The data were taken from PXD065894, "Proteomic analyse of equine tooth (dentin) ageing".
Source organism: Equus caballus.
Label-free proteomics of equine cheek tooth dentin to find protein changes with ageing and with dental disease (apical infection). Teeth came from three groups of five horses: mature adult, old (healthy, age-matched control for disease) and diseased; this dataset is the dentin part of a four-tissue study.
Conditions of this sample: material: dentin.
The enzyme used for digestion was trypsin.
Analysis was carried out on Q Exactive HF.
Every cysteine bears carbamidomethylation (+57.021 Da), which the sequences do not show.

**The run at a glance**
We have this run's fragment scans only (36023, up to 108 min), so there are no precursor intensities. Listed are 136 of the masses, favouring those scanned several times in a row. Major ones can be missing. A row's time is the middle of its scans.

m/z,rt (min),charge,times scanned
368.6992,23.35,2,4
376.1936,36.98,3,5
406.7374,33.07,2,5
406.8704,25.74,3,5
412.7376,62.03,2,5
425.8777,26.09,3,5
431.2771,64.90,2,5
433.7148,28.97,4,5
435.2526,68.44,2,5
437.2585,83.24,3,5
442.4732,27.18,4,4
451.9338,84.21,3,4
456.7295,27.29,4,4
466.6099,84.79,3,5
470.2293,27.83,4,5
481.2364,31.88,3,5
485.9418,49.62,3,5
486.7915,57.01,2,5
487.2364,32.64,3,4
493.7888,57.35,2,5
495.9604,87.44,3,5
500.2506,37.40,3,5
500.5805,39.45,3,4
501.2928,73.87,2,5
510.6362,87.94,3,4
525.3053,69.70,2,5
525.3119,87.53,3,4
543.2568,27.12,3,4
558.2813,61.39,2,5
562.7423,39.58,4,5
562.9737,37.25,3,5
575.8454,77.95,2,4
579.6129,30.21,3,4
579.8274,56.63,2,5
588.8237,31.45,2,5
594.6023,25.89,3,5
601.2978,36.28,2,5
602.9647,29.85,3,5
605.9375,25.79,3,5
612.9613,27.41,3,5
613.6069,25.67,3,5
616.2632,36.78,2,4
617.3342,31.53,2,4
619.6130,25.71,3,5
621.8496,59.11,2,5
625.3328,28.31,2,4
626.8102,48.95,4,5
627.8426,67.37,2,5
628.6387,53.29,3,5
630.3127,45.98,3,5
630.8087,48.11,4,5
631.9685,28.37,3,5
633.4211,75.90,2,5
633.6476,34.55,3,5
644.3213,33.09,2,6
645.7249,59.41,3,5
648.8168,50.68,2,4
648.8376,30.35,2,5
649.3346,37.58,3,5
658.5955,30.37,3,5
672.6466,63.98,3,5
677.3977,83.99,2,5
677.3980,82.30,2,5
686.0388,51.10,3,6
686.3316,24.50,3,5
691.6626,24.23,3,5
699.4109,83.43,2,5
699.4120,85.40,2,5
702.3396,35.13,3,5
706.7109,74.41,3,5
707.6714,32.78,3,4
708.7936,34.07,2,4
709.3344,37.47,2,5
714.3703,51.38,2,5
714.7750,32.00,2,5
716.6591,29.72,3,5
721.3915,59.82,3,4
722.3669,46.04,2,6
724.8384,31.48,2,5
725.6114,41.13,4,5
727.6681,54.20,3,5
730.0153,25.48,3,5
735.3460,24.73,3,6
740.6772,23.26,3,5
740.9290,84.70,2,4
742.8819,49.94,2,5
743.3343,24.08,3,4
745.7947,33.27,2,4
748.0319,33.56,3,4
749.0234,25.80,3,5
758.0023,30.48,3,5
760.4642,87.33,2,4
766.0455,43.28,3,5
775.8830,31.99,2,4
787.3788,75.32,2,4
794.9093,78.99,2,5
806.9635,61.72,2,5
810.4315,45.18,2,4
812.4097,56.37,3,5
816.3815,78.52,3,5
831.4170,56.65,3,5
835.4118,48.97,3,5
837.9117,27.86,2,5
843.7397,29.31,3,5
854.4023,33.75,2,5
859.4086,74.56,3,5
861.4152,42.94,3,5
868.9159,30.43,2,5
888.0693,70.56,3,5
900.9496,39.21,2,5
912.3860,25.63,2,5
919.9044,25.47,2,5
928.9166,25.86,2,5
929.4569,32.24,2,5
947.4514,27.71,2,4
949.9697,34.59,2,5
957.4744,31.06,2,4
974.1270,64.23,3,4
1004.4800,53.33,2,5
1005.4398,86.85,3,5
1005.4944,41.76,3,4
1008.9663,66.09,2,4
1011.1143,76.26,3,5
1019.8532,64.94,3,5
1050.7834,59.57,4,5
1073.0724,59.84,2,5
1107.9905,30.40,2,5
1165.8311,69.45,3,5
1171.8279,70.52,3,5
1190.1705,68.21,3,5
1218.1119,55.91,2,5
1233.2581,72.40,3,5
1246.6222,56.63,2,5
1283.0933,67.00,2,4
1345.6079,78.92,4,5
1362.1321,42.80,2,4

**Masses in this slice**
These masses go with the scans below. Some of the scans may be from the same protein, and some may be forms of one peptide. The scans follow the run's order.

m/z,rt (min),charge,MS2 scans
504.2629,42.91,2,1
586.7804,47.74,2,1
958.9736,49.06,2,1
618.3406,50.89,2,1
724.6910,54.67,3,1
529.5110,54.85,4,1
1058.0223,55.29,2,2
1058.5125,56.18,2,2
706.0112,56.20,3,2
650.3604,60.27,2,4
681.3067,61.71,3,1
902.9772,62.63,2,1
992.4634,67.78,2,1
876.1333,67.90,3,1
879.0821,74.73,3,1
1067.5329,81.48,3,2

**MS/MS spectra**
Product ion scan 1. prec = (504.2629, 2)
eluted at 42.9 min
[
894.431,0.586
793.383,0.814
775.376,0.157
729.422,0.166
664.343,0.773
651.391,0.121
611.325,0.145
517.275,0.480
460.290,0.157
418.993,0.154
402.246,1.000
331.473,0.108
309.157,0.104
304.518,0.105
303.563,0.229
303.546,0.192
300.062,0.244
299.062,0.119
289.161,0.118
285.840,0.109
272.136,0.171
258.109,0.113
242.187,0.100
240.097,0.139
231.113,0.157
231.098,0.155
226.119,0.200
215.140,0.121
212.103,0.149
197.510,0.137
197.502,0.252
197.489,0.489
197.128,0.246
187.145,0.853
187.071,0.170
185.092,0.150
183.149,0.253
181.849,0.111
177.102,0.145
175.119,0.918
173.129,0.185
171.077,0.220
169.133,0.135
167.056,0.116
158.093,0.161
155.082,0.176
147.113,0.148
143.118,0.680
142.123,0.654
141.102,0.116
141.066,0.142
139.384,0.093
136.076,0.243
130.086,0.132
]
Likeliest peptide: ITEFDLNR
Match confidence: 99%
Protein: Coagulation factor IX (F9, F6RFT9)
Fragment annotation: y1 = 175.119, y2 = 289.161, y3 = 402.246, y4 = 517.275, y5 = 664.343, y6 = 793.383, y7 = 894.431, b2 = 215.140, y1-NH3 = 158.093, y2-NH3 = 272.136, y6-H2O = 775.376, b2-H2O = 197.128, a2 = 187.145, int(TE) = 231.098

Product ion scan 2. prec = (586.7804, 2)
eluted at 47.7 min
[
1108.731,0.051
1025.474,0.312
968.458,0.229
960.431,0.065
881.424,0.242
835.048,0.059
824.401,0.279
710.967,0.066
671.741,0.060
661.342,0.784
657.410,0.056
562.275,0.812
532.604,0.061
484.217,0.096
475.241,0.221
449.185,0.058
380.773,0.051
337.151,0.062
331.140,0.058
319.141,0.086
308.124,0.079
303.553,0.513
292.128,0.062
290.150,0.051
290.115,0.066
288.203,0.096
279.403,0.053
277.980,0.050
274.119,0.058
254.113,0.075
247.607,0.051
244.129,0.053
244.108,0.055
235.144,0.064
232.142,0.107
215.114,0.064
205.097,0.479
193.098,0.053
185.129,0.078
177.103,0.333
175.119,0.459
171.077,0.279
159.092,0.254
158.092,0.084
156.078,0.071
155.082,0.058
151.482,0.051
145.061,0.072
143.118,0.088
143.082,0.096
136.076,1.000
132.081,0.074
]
Likeliest peptide: FGSGYVSGWGR
Match confidence: 99%
Protein: Coagulation factor IX (F9, F6RFT9)
Fragment annotation: y1 = 175.119, y2 = 232.142, y4 = 475.241, y5 = 562.275, y6 = 661.342, y7 = 824.401, y8 = 881.424, y9 = 968.458, y10 = 1025.474, b2 = 205.097, b3 = 292.128, y1-NH3 = 158.092, y2-NH3 = 215.114, b3-H2O = 274.119, b4-H2O = 331.140, a2 = 177.103, int(GS) = 145.061, int(GW) = 244.108, int(VSG) = 244.129, int(SGY-H2O) = 290.115, int(SGY) = 308.124, immonium Y = 136.076, immonium W = 159.092

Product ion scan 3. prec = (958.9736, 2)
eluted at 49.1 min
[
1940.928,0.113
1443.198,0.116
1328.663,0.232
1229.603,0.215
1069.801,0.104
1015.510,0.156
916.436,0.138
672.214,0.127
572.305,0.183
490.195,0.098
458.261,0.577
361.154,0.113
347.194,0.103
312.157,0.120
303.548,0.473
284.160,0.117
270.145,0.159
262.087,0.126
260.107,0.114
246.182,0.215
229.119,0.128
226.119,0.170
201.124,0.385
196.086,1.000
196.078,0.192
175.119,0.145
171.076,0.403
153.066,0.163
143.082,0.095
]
Likeliest peptide: EVTCVVVDVSQENPDVK
Match confidence: 99%
Protein: Immunoglobulin gamma 1 heavy chain constant region (IGHC1, Q95M34)
Fragment annotation: y2 = 246.182, y4 = 458.261, y5 = 572.305, y8 = 916.436, y9 = 1015.510, y11 = 1229.603, y12 = 1328.663, b2 = 229.119, b4 = 490.195, b3-H2O = 312.157, a2 = 201.124, int(VTC) = 361.154

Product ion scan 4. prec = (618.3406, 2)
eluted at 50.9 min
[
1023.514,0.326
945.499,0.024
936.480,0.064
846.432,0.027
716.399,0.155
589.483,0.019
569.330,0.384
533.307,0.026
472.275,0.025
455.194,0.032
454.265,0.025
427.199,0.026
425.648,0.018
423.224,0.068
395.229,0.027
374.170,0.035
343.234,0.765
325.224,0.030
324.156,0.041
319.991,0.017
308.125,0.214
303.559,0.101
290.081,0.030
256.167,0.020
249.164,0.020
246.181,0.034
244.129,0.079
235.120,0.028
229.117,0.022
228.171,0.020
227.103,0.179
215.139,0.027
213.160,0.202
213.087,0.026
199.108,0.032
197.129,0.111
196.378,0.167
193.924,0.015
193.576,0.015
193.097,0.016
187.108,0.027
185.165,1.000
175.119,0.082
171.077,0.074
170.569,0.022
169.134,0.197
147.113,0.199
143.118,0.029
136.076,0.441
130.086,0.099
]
Likeliest peptide: LVSGYFPEPVK
Match confidence: 99%
Protein: Immunoglobulin gamma 1 heavy chain constant region (IGHC1, Q95M34)
Fragment annotation: y1 = 147.113, y2 = 246.181, y3 = 343.234, y4 = 472.275, y5 = 569.330, y6 = 716.399, y8 = 936.480, y9 = 1023.514, b2 = 213.160, y1-NH3 = 130.086, y2-H2O = 228.171, y3-H2O = 325.224, y4-H2O = 454.265, a2 = 185.165, int(PV-CO) = 169.134, int(VS) = 187.108, int(PV) = 197.129, int(PE-CO) = 199.108, int(PE) = 227.103, int(VSG) = 244.129, int(SGY) = 308.125, int(PEP) = 324.156, int(FPE) = 374.170, int(PEPV) = 423.224, int(SGYF) = 455.194, immonium Y = 136.076

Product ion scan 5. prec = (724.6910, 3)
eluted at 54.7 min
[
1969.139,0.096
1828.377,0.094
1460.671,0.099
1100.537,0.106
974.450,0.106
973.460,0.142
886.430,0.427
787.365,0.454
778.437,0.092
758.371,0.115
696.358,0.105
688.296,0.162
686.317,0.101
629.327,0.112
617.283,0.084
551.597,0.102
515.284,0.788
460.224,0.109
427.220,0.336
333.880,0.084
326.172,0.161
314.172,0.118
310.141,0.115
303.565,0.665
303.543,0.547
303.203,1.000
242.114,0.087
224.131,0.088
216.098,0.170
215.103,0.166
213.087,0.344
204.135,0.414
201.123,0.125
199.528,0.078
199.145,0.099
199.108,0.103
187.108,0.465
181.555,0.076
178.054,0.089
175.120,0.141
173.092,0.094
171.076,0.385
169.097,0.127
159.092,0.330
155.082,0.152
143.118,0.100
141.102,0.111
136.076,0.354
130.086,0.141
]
Likeliest peptide: not identified

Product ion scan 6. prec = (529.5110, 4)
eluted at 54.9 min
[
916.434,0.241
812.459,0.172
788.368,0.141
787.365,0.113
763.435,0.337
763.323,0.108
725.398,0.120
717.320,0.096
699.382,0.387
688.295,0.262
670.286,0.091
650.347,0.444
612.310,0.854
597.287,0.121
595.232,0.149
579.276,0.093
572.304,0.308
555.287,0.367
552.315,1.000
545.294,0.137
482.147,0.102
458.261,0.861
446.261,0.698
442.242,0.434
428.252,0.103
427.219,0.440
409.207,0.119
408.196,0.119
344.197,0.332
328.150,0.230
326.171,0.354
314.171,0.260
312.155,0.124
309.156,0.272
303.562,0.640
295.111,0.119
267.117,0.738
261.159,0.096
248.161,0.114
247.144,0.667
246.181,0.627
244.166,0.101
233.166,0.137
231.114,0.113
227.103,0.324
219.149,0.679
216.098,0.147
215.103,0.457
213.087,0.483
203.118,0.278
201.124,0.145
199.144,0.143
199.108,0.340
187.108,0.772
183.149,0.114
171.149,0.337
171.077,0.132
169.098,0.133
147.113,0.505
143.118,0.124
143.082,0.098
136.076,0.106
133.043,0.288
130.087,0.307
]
Relative to scan 3, the neutral mass is about 198.08 Da heavier. Shared peaks include that scan's y2, y4, y5 and y8.
Likeliest peptide: TPEVTCVVVDVSQENPDVK
Match confidence: 90%
Protein: Immunoglobulin gamma 1 heavy chain constant region (IGHC1, Q95M34)
Fragment annotation: y1 = 147.113, y2 = 246.181, y4 = 458.261, y5 = 572.304, y8 = 916.434, b2 = 199.108, b3 = 328.150, b4 = 427.219, b6 = 688.295, b7 = 787.365, y1-NH3 = 130.087, b4-H2O = 409.207, b6-H2O = 670.286, int(PDV) = 312.155, int(VVD) = 314.171, int(PEV) = 326.171, immonium C(cam) = 133.043
Another precursor seems to contribute: M(+15.99)FLGFPTTK [z=2] - y2 = 248.161, b2 = 295.111, b3 = 408.196, y4 = 446.261, y6 = 650.347, y7 = 763.435

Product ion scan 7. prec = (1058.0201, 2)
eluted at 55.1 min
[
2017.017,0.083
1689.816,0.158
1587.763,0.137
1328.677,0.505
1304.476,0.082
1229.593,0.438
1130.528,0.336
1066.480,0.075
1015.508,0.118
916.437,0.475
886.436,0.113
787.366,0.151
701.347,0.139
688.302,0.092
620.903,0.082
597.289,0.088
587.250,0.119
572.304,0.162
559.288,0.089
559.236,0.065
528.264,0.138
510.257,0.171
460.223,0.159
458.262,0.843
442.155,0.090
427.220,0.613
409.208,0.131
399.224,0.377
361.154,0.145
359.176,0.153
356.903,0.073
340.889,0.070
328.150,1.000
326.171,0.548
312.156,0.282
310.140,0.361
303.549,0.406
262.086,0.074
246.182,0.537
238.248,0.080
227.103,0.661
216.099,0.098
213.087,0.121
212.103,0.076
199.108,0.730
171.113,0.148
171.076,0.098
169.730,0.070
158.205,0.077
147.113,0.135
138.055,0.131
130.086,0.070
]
The same neutral mass as scan 6, in a different charge state and at about the same time. The peaks in common include scan 6's b4, b6, b7, y1, y2, y4, y5 and y8.
Likeliest peptide: TPEVTCVVVDVSQENPDVK
Match confidence: 99%
Protein: Immunoglobulin gamma 1 heavy chain constant region (IGHC1, Q95M34)
Fragment annotation: y1 = 147.113, y2 = 246.182, y4 = 458.262, y5 = 572.304, y6 = 701.347, y8 = 916.437, y9 = 1015.508, y10 = 1130.528, y11 = 1229.593, y12 = 1328.677, y14 = 1587.763, b2 = 199.108, b3 = 328.150, b4 = 427.220, b5 = 528.264, b6 = 688.302, b7 = 787.366, b8 = 886.436, y1-NH3 = 130.086, b3-H2O = 310.140, b4-H2O = 409.208, b5-H2O = 510.257, a2 = 171.113, a4 = 399.224, int(NP) = 212.103, int(PD) = 213.087, int(SQ) = 216.099, int(PE) = 227.103, int(TC) = 262.086, int(PDV) = 312.156, int(PEV) = 326.171, int(CVV) = 359.176, int(VTC) = 361.154, int(VTCV) = 460.223, int(PEVTC) = 587.250

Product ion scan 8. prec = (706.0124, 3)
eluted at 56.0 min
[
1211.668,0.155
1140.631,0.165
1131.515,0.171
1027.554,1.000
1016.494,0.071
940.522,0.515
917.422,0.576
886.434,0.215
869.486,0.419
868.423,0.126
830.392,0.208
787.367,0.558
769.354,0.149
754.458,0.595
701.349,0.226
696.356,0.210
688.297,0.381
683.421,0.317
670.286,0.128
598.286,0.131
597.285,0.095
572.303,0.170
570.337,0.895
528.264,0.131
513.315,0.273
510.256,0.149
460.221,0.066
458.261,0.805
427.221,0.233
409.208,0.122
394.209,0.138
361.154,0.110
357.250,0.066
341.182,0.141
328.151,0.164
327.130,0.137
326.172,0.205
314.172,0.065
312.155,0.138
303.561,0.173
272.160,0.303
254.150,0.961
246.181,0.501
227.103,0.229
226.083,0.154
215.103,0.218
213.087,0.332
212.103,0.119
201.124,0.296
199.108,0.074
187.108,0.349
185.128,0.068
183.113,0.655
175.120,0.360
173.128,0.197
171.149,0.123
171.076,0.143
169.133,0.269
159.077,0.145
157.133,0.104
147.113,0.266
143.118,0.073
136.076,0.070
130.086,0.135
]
Compared with scan 7, the neutral mass is about 0.99 Da heavier. The peaks in common include that scan's b6, b7, b8, y1, y2, y4, y5 and y6. Moved by the same mass: scan 7's y8 to 917.422, y9 to 1016.494, y10 to 1131.515.
Likeliest peptide: TPEVTCVVVDVSQ(+0.98)ENPDVK
Match confidence: 99%
Protein: Immunoglobulin gamma 1 heavy chain constant region (IGHC1, Q95M34)
Fragment annotation: y1 = 147.113, y2 = 246.181, y4 = 458.261, y5 = 572.303, y6 = 701.349, y7 = 830.392, y8 = 917.422, y9 = 1016.494, y10 = 1131.515, b2 = 199.108, b3 = 328.151, b4 = 427.221, b5 = 528.264, b6 = 688.297, b7 = 787.367, b8 = 886.434, y1-NH3 = 130.086, b4-H2O = 409.208, b5-H2O = 510.256, b6-H2O = 670.286, b7-H2O = 769.354, b8-H2O = 868.423, int(PDV) = 312.155, int(VVD) = 314.172, int(PEV) = 326.172, int(NPD) = 327.130, int(VTC) = 361.154, int(VTCV) = 460.221

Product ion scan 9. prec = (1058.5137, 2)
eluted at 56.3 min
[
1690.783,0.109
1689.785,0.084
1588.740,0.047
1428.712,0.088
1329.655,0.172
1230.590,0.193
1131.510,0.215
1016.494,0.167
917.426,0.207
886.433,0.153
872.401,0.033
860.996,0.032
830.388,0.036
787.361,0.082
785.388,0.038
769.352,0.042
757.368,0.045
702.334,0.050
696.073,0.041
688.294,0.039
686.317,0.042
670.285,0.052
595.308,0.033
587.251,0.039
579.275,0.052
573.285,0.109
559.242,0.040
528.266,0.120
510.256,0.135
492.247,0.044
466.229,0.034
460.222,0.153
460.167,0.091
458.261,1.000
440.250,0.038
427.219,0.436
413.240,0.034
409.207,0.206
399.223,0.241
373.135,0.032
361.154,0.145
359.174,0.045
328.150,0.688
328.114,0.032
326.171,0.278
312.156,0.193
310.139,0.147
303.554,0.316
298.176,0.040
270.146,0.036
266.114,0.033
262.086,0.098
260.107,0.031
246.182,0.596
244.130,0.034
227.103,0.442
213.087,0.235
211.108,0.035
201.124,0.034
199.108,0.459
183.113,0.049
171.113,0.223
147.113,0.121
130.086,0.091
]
The same neutral mass as scan 8, in a different charge state and at about the same time. A modification may sit on another residue here, which would move the fragments between the two sites. The peaks in common include scan 8's b8, y1, y2, y4, y7, y8, y9 and y10.
Likeliest peptide: TPEVTCVVVDVSQEN(+0.98)PDVK
Match confidence: 99%
Protein: Immunoglobulin gamma 1 heavy chain constant region (IGHC1, Q95M34)
Fragment annotation: y1 = 147.113, y2 = 246.182, y4 = 458.261, y5 = 573.285, y6 = 702.334, y7 = 830.388, y8 = 917.426, y9 = 1016.494, y10 = 1131.510, y11 = 1230.590, y12 = 1329.655, y13 = 1428.712, y14 = 1588.740, y15 = 1689.785, b2 = 199.108, b3 = 328.150, b4 = 427.219, b5 = 528.266, b6 = 688.294, b7 = 787.361, b8 = 886.433, y1-NH3 = 130.086, y4-H2O = 440.250, b3-H2O = 310.139, b4-H2O = 409.207, b5-H2O = 510.256, b6-H2O = 670.285, b7-H2O = 769.352, a2 = 171.113, a4 = 399.223, int(VT-H2O) = 183.113, int(VT) = 201.124, int(N(+0.98)P) = 213.087, int(PE) = 227.103, int(CV) = 260.107, int(TC) = 262.086, int(PDV) = 312.156, int(PEV) = 326.171, int(N(+0.98)PD) = 328.114, int(CVV) = 359.174, int(VTC) = 361.154, int(QEN(+0.98)) = 373.135, int(VVVD) = 413.240, int(SQEN(+0.98)) = 460.167, int(VTCV) = 460.222, int(PEVTC) = 587.251, int(PEVTCV) = 686.317, y15 iso1 = 1690.783

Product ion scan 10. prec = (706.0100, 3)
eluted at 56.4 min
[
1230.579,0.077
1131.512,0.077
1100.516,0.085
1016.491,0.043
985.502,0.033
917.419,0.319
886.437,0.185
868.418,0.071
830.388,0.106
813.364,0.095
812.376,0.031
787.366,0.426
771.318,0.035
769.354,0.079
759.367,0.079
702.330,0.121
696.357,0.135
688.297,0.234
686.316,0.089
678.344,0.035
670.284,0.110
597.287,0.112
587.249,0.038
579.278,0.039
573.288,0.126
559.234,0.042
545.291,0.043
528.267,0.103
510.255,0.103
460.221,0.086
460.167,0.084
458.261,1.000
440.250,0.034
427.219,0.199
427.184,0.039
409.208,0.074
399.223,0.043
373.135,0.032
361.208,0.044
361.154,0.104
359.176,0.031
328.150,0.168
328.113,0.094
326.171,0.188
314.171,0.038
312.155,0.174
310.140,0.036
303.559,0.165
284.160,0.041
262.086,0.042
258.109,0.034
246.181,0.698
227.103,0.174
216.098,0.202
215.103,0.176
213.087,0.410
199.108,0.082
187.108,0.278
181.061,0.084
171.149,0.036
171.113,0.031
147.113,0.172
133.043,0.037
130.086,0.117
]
Same neutral mass as scan 9, at another charge and at about the same time. Recurring here: that scan's y4, y5, y6, y7, y8, y9, y10 and y11.
Likeliest peptide: TPEVTCVVVDVSQEN(+0.98)PDVK
Match confidence: 99%
Protein: Immunoglobulin gamma 1 heavy chain constant region (IGHC1, Q95M34)
Fragment annotation: y1 = 147.113, y2 = 246.181, y3 = 361.208, y4 = 458.261, y5 = 573.288, y6 = 702.330, y7 = 830.388, y8 = 917.419, y9 = 1016.491, y10 = 1131.512, y11 = 1230.579, b2 = 199.108, b3 = 328.150, b4 = 427.219, b5 = 528.267, b6 = 688.297, b7 = 787.366, b8 = 886.437, b9 = 985.502, y1-NH3 = 130.086, y4-H2O = 440.250, y7-H2O = 812.376, y7-NH3 = 813.364, b3-H2O = 310.140, b4-H2O = 409.208, b5-H2O = 510.255, b6-H2O = 670.284, b7-H2O = 769.354, b8-H2O = 868.418, a2 = 171.113, a4 = 399.223, a7 = 759.367, int(VS) = 187.108, int(N(+0.98)P) = 213.087, int(VD) = 215.103, int(SQ) = 216.098, int(PE) = 227.103, int(QE) = 258.109, int(TC) = 262.086, int(PDV) = 312.155, int(VVD) = 314.171, int(PEV) = 326.171, int(N(+0.98)PD) = 328.113, int(CVV) = 359.176, int(VTC) = 361.154, int(QEN(+0.98)) = 373.135, int(N(+0.98)PDV) = 427.184, int(SQEN(+0.98)) = 460.167, int(VTCV) = 460.221, int(PEVTC) = 587.249, int(PEVTCV) = 686.316, immonium C(cam) = 133.043

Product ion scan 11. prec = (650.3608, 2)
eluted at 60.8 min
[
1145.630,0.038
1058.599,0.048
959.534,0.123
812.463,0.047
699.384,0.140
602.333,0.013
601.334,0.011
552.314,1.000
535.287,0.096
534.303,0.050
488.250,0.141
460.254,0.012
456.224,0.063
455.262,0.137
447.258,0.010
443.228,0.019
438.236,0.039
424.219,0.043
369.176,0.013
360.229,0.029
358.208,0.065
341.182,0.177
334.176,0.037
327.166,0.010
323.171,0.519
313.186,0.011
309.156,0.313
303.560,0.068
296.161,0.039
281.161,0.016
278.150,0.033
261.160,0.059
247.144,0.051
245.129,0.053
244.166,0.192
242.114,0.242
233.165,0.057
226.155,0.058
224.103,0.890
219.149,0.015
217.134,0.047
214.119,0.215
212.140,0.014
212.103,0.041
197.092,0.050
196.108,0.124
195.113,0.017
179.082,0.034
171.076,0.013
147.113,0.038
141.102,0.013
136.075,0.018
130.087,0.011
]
Likeliest peptide: GPSVFIFPPNPK
Match confidence: 99%
Protein: Immunoglobulin gamma 1 heavy chain constant region (IGHC1, Q95M34)
Fragment annotation: y1 = 147.113, y2 = 244.166, y3 = 358.208, y4 = 455.262, y5 = 552.314, y6 = 699.384, y7 = 812.463, y8 = 959.534, y9 = 1058.599, y10 = 1145.630, b3 = 242.114, b4 = 341.182, b5 = 488.250, b6 = 601.334, y1-NH3 = 130.087, y2-H2O = 226.155, y4-NH3 = 438.236, y5-NH3 = 535.287, b3-H2O = 224.103, b4-H2O = 323.171, a3 = 214.119, a4 = 313.186, a5 = 460.254, int(PP) = 195.113, int(PN) = 212.103, int(FP-CO) = 217.134, int(VF-CO) = 219.149, int(FI-CO) = 233.165, int(FP) = 245.129, int(VF) = 247.144, int(FI) = 261.160, int(PPN) = 309.156, int(SVF) = 334.176, int(VFI) = 360.229, int(SVFI) = 447.258, int(FPPN) = 456.224

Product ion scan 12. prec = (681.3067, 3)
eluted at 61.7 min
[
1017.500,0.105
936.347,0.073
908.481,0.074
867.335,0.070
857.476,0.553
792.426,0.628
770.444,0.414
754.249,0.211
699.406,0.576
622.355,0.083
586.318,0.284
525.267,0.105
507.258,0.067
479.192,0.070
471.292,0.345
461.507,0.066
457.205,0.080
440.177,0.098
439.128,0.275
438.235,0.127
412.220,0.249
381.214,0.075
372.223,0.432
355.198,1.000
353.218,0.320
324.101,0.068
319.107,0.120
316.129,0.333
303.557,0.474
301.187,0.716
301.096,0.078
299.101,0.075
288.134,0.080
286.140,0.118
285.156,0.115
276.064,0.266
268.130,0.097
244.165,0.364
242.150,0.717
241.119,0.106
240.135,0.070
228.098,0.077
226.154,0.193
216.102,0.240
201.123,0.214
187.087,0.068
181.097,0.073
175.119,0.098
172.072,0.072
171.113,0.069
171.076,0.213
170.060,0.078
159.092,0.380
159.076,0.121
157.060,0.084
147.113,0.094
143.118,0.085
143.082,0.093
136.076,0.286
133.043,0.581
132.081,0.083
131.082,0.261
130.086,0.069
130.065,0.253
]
Likeliest peptide: WEYCDISACSALDVAGPK
Match confidence: 99%
Protein: Factor VII-activating protease (HABP2, A0A5F5PJC3)
Fragment annotation: y1 = 147.113, y2 = 244.165, y3 = 301.187, y4 = 372.223, y5 = 471.292, y6 = 586.318, y7 = 699.406, y8 = 770.444, y9 = 857.476, y10 = 1017.500, b2 = 316.129, b3 = 479.192, b5 = 754.249, b6 = 867.335, y1-NH3 = 130.086, y2-H2O = 226.154, y4-NH3 = 355.198, b7-H2O = 936.347, a2 = 288.134, int(SA-CO) = 131.082, int(VA-CO) = 143.118, int(SA) = 159.076, int(VA) = 171.113, int(IS) = 201.123, int(CD) = 276.064, int(DVA) = 286.140, int(SAC-H2O) = 301.096, int(SAC) = 319.107, int(YC) = 324.101, int(YCD) = 439.128, immonium C(cam) = 133.043, immonium Y = 136.076, immonium W = 159.092

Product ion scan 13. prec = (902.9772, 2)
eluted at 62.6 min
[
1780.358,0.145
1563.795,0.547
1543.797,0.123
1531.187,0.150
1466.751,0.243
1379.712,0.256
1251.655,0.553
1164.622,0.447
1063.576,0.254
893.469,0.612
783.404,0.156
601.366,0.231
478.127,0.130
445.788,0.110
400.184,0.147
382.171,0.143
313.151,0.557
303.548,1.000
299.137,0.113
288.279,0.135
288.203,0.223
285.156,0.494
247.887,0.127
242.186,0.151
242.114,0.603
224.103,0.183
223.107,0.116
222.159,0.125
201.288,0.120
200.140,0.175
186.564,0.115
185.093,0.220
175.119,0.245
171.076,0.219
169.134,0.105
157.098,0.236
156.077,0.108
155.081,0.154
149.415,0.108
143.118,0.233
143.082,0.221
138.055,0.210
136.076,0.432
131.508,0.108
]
Likeliest peptide: AAVPSGASTGIYEALELR
Match confidence: 99%
Protein: phosphopyruvate hydratase (ENO1, A0A3Q2IEM4)
Fragment annotation: y1 = 175.119, y2 = 288.203, y5 = 601.366, y7 = 893.469, y9 = 1063.576, y10 = 1164.622, y11 = 1251.655, y13 = 1379.712, y14 = 1466.751, y15 = 1563.795, b2 = 143.082, int(PSG-H2O) = 224.103, int(PSG) = 242.114, int(PSGA) = 313.151, int(PSGAS) = 400.184, immonium Y = 136.076

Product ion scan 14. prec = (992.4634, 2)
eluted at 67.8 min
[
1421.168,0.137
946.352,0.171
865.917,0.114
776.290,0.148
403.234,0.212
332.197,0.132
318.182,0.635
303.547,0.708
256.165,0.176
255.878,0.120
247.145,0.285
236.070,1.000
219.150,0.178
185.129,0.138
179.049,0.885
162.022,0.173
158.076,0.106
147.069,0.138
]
Likeliest peptide: VFALAPGCGTTSDSTVALGC
Match confidence: 60%
Protein: Immunoglobulin gamma 1 heavy chain constant region (IGHC1, Q95M34), if the peptide is right
Fragment annotation: y1 = 179.049, y2 = 236.070, b2 = 247.145, b3 = 318.182, a2 = 219.150, int(AL) = 185.129, int(ALA) = 256.165, int(FAL) = 332.197, int(FALA) = 403.234

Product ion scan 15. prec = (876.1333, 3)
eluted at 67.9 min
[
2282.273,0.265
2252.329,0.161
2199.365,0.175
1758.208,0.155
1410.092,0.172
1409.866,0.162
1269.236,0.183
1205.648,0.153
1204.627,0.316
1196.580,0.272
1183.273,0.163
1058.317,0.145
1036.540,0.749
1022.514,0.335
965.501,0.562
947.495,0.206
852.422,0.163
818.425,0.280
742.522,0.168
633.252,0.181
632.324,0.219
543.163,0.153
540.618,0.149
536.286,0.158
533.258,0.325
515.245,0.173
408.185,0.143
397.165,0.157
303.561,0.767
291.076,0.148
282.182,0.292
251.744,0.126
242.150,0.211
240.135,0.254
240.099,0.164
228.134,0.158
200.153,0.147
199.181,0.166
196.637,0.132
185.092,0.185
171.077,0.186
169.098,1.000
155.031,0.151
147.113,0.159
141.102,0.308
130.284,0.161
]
Likeliest peptide: AVDHINTTIAPALISSGFSVVEQEK
Match confidence: 90%
Protein: a variant or close relative of phosphopyruvate hydratase (ENO1, A0A3Q2IEM4)
Fragment annotation: y1 = 147.113, y4 = 533.258, y5 = 632.324, y7 = 818.425, y9 = 1022.514, y11 = 1196.580, b5 = 536.286, b8 = 852.422, b9 = 965.501, b10 = 1036.540, b12 = 1204.627, y4-H2O = 515.245, b9-H2O = 947.495, int(APA) = 240.135, int(IAP) = 282.182

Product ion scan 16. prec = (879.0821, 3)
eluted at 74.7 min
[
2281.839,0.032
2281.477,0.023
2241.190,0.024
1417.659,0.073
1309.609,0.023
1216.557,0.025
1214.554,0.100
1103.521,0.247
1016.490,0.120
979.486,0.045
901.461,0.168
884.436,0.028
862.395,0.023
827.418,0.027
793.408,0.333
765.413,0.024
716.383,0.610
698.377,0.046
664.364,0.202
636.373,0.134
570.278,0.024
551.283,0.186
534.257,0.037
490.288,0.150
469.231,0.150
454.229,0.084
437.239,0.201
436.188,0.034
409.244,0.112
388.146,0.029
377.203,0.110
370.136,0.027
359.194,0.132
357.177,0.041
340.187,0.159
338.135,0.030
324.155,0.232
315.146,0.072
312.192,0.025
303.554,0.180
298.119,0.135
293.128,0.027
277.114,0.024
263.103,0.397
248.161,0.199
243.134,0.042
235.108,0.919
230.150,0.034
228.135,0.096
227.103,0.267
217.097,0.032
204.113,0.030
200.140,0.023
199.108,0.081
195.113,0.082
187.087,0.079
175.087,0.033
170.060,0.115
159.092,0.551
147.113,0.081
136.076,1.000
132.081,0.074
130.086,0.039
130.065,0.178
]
Likeliest peptide: DFYPPEINIEWQSN(+0.98)GQPELETK
Match confidence: 99%
Protein: Immunoglobulin gamma 1 heavy chain constant region (IGHC1, Q95M34)
Fragment annotation: y1 = 147.113, y2 = 248.161, y3 = 377.203, y4 = 490.288, y6 = 716.383, y8 = 901.461, y9 = 1016.490, y10 = 1103.521, y12 = 1417.659, b2 = 263.103, b7 = 862.395, y1-NH3 = 130.086, y2-H2O = 230.150, y3-H2O = 359.194, y6-H2O = 698.377, y7-NH3 = 827.418, y8-NH3 = 884.436, y11-NH3 = 1214.554, a2 = 235.108, int(PP) = 195.113, int(PE-CO) = 199.108, int(IN-CO) = 200.140, int(PE) = 227.103, int(IN) = 228.135, int(EI) = 243.134, int(WQ) = 315.146, int(PPE) = 324.155, int(PEI) = 340.187, int(EIN) = 357.177, int(QSN(+0.98)G) = 388.146, int(PPEI) = 437.239, int(PEIN) = 454.229, int(PELE) = 469.231, int(PPEIN) = 551.283, int(PELET) = 570.278, int(PPEINI) = 664.364, immonium Y = 136.076, immonium W = 159.092

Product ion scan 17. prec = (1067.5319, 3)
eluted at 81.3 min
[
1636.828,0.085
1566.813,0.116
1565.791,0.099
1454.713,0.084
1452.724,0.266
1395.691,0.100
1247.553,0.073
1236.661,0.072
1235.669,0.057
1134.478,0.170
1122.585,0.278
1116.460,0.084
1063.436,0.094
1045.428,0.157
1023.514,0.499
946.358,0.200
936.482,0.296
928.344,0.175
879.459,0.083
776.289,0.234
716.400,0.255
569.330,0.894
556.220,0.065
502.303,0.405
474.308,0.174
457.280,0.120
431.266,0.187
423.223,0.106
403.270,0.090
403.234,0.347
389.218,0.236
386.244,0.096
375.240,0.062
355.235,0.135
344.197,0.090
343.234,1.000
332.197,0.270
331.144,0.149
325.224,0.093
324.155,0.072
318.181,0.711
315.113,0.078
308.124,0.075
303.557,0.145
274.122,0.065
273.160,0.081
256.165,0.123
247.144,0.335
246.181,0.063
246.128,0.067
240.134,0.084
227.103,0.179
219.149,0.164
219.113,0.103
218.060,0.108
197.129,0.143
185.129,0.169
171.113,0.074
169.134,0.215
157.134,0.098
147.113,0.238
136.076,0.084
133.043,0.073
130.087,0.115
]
Against scan 4, the neutral mass is about 1964.91 Da heavier. The peaks in common include that scan's y1, y2, y3, y5, y6, y8 and y9.
Likeliest peptide: VFALAPGCGTTSDSTVALGCLVSGYFPEPVK
Match confidence: 99%
Protein: Immunoglobulin gamma 1 heavy chain constant region (IGHC1, Q95M34)
Fragment annotation: y1 = 147.113, y2 = 246.181, y3 = 343.234, y5 = 569.330, y6 = 716.400, y7 = 879.459, y8 = 936.482, y9 = 1023.514, y10 = 1122.585, y11 = 1235.669, y12 = 1395.691, y13 = 1452.724, y14 = 1565.791, y15 = 1636.828, b2 = 247.144, b3 = 318.181, b4 = 431.266, b5 = 502.303, y1-NH3 = 130.087, y3-H2O = 325.224, a2 = 219.149, a4 = 403.270, a5 = 474.308, int(AL-CO) = 157.134, int(PV-CO) = 169.134, int(VA) = 171.113, int(AL) = 185.129, int(PV) = 197.129, int(GC) = 218.060, int(FA) = 219.113, int(PE) = 227.103, int(CL-CO) = 246.128, int(ALA) = 256.165, int(CL) = 274.122, int(SGY) = 308.124, int(PGC) = 315.113, int(PEP) = 324.155, int(LGC) = 331.144, int(FAL) = 332.197, int(FALA) = 403.234, int(PEPV) = 423.223, immonium C(cam) = 133.043, immonium Y = 136.076

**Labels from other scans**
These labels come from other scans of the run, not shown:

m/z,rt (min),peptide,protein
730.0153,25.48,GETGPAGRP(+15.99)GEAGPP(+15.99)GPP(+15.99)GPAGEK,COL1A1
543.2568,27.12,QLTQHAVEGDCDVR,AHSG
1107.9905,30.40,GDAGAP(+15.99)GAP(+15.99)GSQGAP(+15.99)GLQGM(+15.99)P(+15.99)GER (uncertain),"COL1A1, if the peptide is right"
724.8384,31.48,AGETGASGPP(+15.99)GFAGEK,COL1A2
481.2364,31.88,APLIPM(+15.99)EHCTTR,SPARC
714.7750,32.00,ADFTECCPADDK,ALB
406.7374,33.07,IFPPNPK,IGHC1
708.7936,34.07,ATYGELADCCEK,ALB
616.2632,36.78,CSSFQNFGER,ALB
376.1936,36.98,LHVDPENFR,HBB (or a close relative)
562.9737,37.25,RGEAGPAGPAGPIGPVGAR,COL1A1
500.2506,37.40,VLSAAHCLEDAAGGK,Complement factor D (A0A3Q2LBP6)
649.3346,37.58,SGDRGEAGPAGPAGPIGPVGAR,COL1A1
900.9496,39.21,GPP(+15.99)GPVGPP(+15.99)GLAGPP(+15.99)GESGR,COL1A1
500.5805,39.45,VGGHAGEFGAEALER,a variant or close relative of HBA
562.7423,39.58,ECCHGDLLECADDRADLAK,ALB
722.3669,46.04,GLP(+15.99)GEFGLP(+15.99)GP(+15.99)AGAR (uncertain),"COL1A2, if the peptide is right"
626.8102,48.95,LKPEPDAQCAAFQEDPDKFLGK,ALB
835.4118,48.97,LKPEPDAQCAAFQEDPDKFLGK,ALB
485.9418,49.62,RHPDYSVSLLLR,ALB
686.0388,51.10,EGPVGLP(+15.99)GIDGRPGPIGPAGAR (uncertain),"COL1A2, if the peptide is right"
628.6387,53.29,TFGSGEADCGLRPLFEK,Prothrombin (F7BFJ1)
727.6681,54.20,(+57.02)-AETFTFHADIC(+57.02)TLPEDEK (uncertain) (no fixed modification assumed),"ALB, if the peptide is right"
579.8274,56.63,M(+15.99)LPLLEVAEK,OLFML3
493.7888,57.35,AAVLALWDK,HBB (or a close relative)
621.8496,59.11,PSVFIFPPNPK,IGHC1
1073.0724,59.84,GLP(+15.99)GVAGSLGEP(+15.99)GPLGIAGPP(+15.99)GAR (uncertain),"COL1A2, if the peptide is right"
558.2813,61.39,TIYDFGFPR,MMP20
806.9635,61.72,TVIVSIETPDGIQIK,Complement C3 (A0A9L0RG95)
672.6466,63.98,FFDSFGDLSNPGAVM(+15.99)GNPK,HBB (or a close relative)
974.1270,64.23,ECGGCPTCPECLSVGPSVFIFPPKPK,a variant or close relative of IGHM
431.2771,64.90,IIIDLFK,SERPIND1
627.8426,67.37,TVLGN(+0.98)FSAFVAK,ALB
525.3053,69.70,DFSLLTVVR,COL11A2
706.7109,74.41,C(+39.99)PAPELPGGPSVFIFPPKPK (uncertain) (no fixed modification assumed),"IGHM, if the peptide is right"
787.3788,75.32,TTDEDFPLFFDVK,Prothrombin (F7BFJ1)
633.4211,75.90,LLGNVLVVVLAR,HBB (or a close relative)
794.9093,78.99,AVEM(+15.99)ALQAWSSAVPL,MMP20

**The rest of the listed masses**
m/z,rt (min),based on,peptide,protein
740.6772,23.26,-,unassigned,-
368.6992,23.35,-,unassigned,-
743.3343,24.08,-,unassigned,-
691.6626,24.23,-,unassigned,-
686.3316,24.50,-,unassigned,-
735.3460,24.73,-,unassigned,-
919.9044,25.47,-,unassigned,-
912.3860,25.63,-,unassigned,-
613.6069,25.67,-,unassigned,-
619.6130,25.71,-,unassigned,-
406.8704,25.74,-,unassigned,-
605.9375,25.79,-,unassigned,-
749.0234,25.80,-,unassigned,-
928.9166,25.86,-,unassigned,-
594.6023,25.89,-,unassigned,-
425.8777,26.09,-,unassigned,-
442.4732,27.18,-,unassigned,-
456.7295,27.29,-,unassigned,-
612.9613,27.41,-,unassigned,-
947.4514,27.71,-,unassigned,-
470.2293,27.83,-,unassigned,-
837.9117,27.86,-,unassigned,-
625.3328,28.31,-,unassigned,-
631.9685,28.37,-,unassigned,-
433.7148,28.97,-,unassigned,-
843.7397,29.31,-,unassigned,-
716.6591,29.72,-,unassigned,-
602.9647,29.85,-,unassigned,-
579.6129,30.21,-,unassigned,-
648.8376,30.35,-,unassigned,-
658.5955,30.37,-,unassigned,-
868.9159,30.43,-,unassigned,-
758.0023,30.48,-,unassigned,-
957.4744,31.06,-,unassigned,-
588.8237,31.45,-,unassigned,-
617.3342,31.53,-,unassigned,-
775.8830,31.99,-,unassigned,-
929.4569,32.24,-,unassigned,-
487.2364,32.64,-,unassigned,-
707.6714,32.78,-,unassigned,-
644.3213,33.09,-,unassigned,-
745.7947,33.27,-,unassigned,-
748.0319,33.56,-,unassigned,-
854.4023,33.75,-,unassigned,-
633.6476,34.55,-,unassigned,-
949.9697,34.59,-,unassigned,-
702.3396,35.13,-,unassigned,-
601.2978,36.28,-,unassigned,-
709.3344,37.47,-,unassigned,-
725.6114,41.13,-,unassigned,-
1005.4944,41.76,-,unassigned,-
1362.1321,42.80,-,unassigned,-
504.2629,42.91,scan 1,ITEFDLNR,Coagulation factor IX (F6RFT9)
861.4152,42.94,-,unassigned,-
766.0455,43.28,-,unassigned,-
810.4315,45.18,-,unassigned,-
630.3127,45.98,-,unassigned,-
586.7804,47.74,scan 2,FGSGYVSGWGR,Coagulation factor IX (F6RFT9)
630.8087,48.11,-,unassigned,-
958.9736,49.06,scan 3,EVTCVVVDVSQENPDVK,IGHC1
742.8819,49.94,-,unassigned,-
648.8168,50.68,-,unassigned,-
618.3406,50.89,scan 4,LVSGYFPEPVK,IGHC1
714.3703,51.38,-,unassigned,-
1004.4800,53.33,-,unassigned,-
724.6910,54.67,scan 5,unassigned,-
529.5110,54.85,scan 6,TPEVTCVVVDVSQENPDVK,IGHC1
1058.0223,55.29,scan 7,TPEVTCVVVDVSQENPDVK,IGHC1
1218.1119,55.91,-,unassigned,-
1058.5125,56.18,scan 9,TPEVTCVVVDVSQEN(+0.98)PDVK,IGHC1
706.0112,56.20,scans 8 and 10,TPEVTCVVVDVSQEN(+0.98)PDVK,IGHC1
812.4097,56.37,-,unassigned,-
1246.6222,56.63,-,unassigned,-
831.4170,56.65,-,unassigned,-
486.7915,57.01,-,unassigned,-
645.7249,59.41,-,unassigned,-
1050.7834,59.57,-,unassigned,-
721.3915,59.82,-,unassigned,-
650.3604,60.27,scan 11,GPSVFIFPPNPK,IGHC1
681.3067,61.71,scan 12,WEYCDISACSALDVAGPK,HABP2
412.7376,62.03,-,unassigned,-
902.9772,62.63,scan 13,AAVPSGASTGIYEALELR,ENO1
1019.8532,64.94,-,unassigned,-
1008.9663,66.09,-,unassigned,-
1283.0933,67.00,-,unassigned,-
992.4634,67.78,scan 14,VFALAPGCGTTSDSTVALGC (uncertain),"IGHC1, if the peptide is right"
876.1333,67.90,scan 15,AVDHINTTIAPALISSGFSVVEQEK,a variant or close relative of ENO1
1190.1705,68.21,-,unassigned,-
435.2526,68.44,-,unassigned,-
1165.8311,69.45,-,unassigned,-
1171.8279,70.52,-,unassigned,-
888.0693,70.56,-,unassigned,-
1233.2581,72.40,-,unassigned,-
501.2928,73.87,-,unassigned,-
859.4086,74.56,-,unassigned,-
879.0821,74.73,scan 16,DFYPPEINIEWQSN(+0.98)GQPELETK,IGHC1
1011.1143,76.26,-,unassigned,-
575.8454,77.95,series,"probably an ethoxylated polymer, in a series with steps of C2H4O",-
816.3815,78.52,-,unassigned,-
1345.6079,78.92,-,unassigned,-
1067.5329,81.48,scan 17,VFALAPGCGTTSDSTVALGCLVSGYFPEPVK,IGHC1
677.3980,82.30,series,"probably an ethoxylated polymer, in a series with steps of C2H4O",-
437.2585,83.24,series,"probably an ethoxylated polymer, in a series with steps of C2H4O",-
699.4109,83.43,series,"probably an ethoxylated polymer, in a series with steps of C2H4O",-
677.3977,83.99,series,"probably an ethoxylated polymer, in a series with steps of C2H4O",-
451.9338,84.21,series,"probably an ethoxylated polymer, in a series with steps of C2H4O",-
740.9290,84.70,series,"probably an ethoxylated polymer, in a series with steps of C2H4O",-
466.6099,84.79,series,"probably an ethoxylated polymer, in a series with steps of C2H4O",-
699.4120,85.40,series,"probably an ethoxylated polymer, in a series with steps of C2H4O",-
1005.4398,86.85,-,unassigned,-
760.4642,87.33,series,"probably an ethoxylated polymer, in a series with steps of C2H4O",-
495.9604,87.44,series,"probably an ethoxylated polymer, in a series with steps of C2H4O",-
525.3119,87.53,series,"probably an ethoxylated polymer, in a series with steps of C2H4O",-
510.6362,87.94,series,"probably an ethoxylated polymer, in a series with steps of C2H4O",-

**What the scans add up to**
- Scans 1 and 2: 2 peptides of Coagulation factor IX (F9, F6RFT9). These scans cover residues 215-222 and 344-354 of its 457 residues.
- Scans 3, 4, 6, 7, 8, 9, 10, 11, 16 and 17: 6 peptides of Immunoglobulin gamma 1 heavy chain constant region (IGHC1, Q95M34). These scans cover residues 8-38, 125-136, 144-162 and 259-280 of its 337 residues. Scan 14 may belong here too.
- Scans 13 and 15: 2 peptides of phosphopyruvate hydratase (ENO1, A0A3Q2IEM4) or of its close relatives.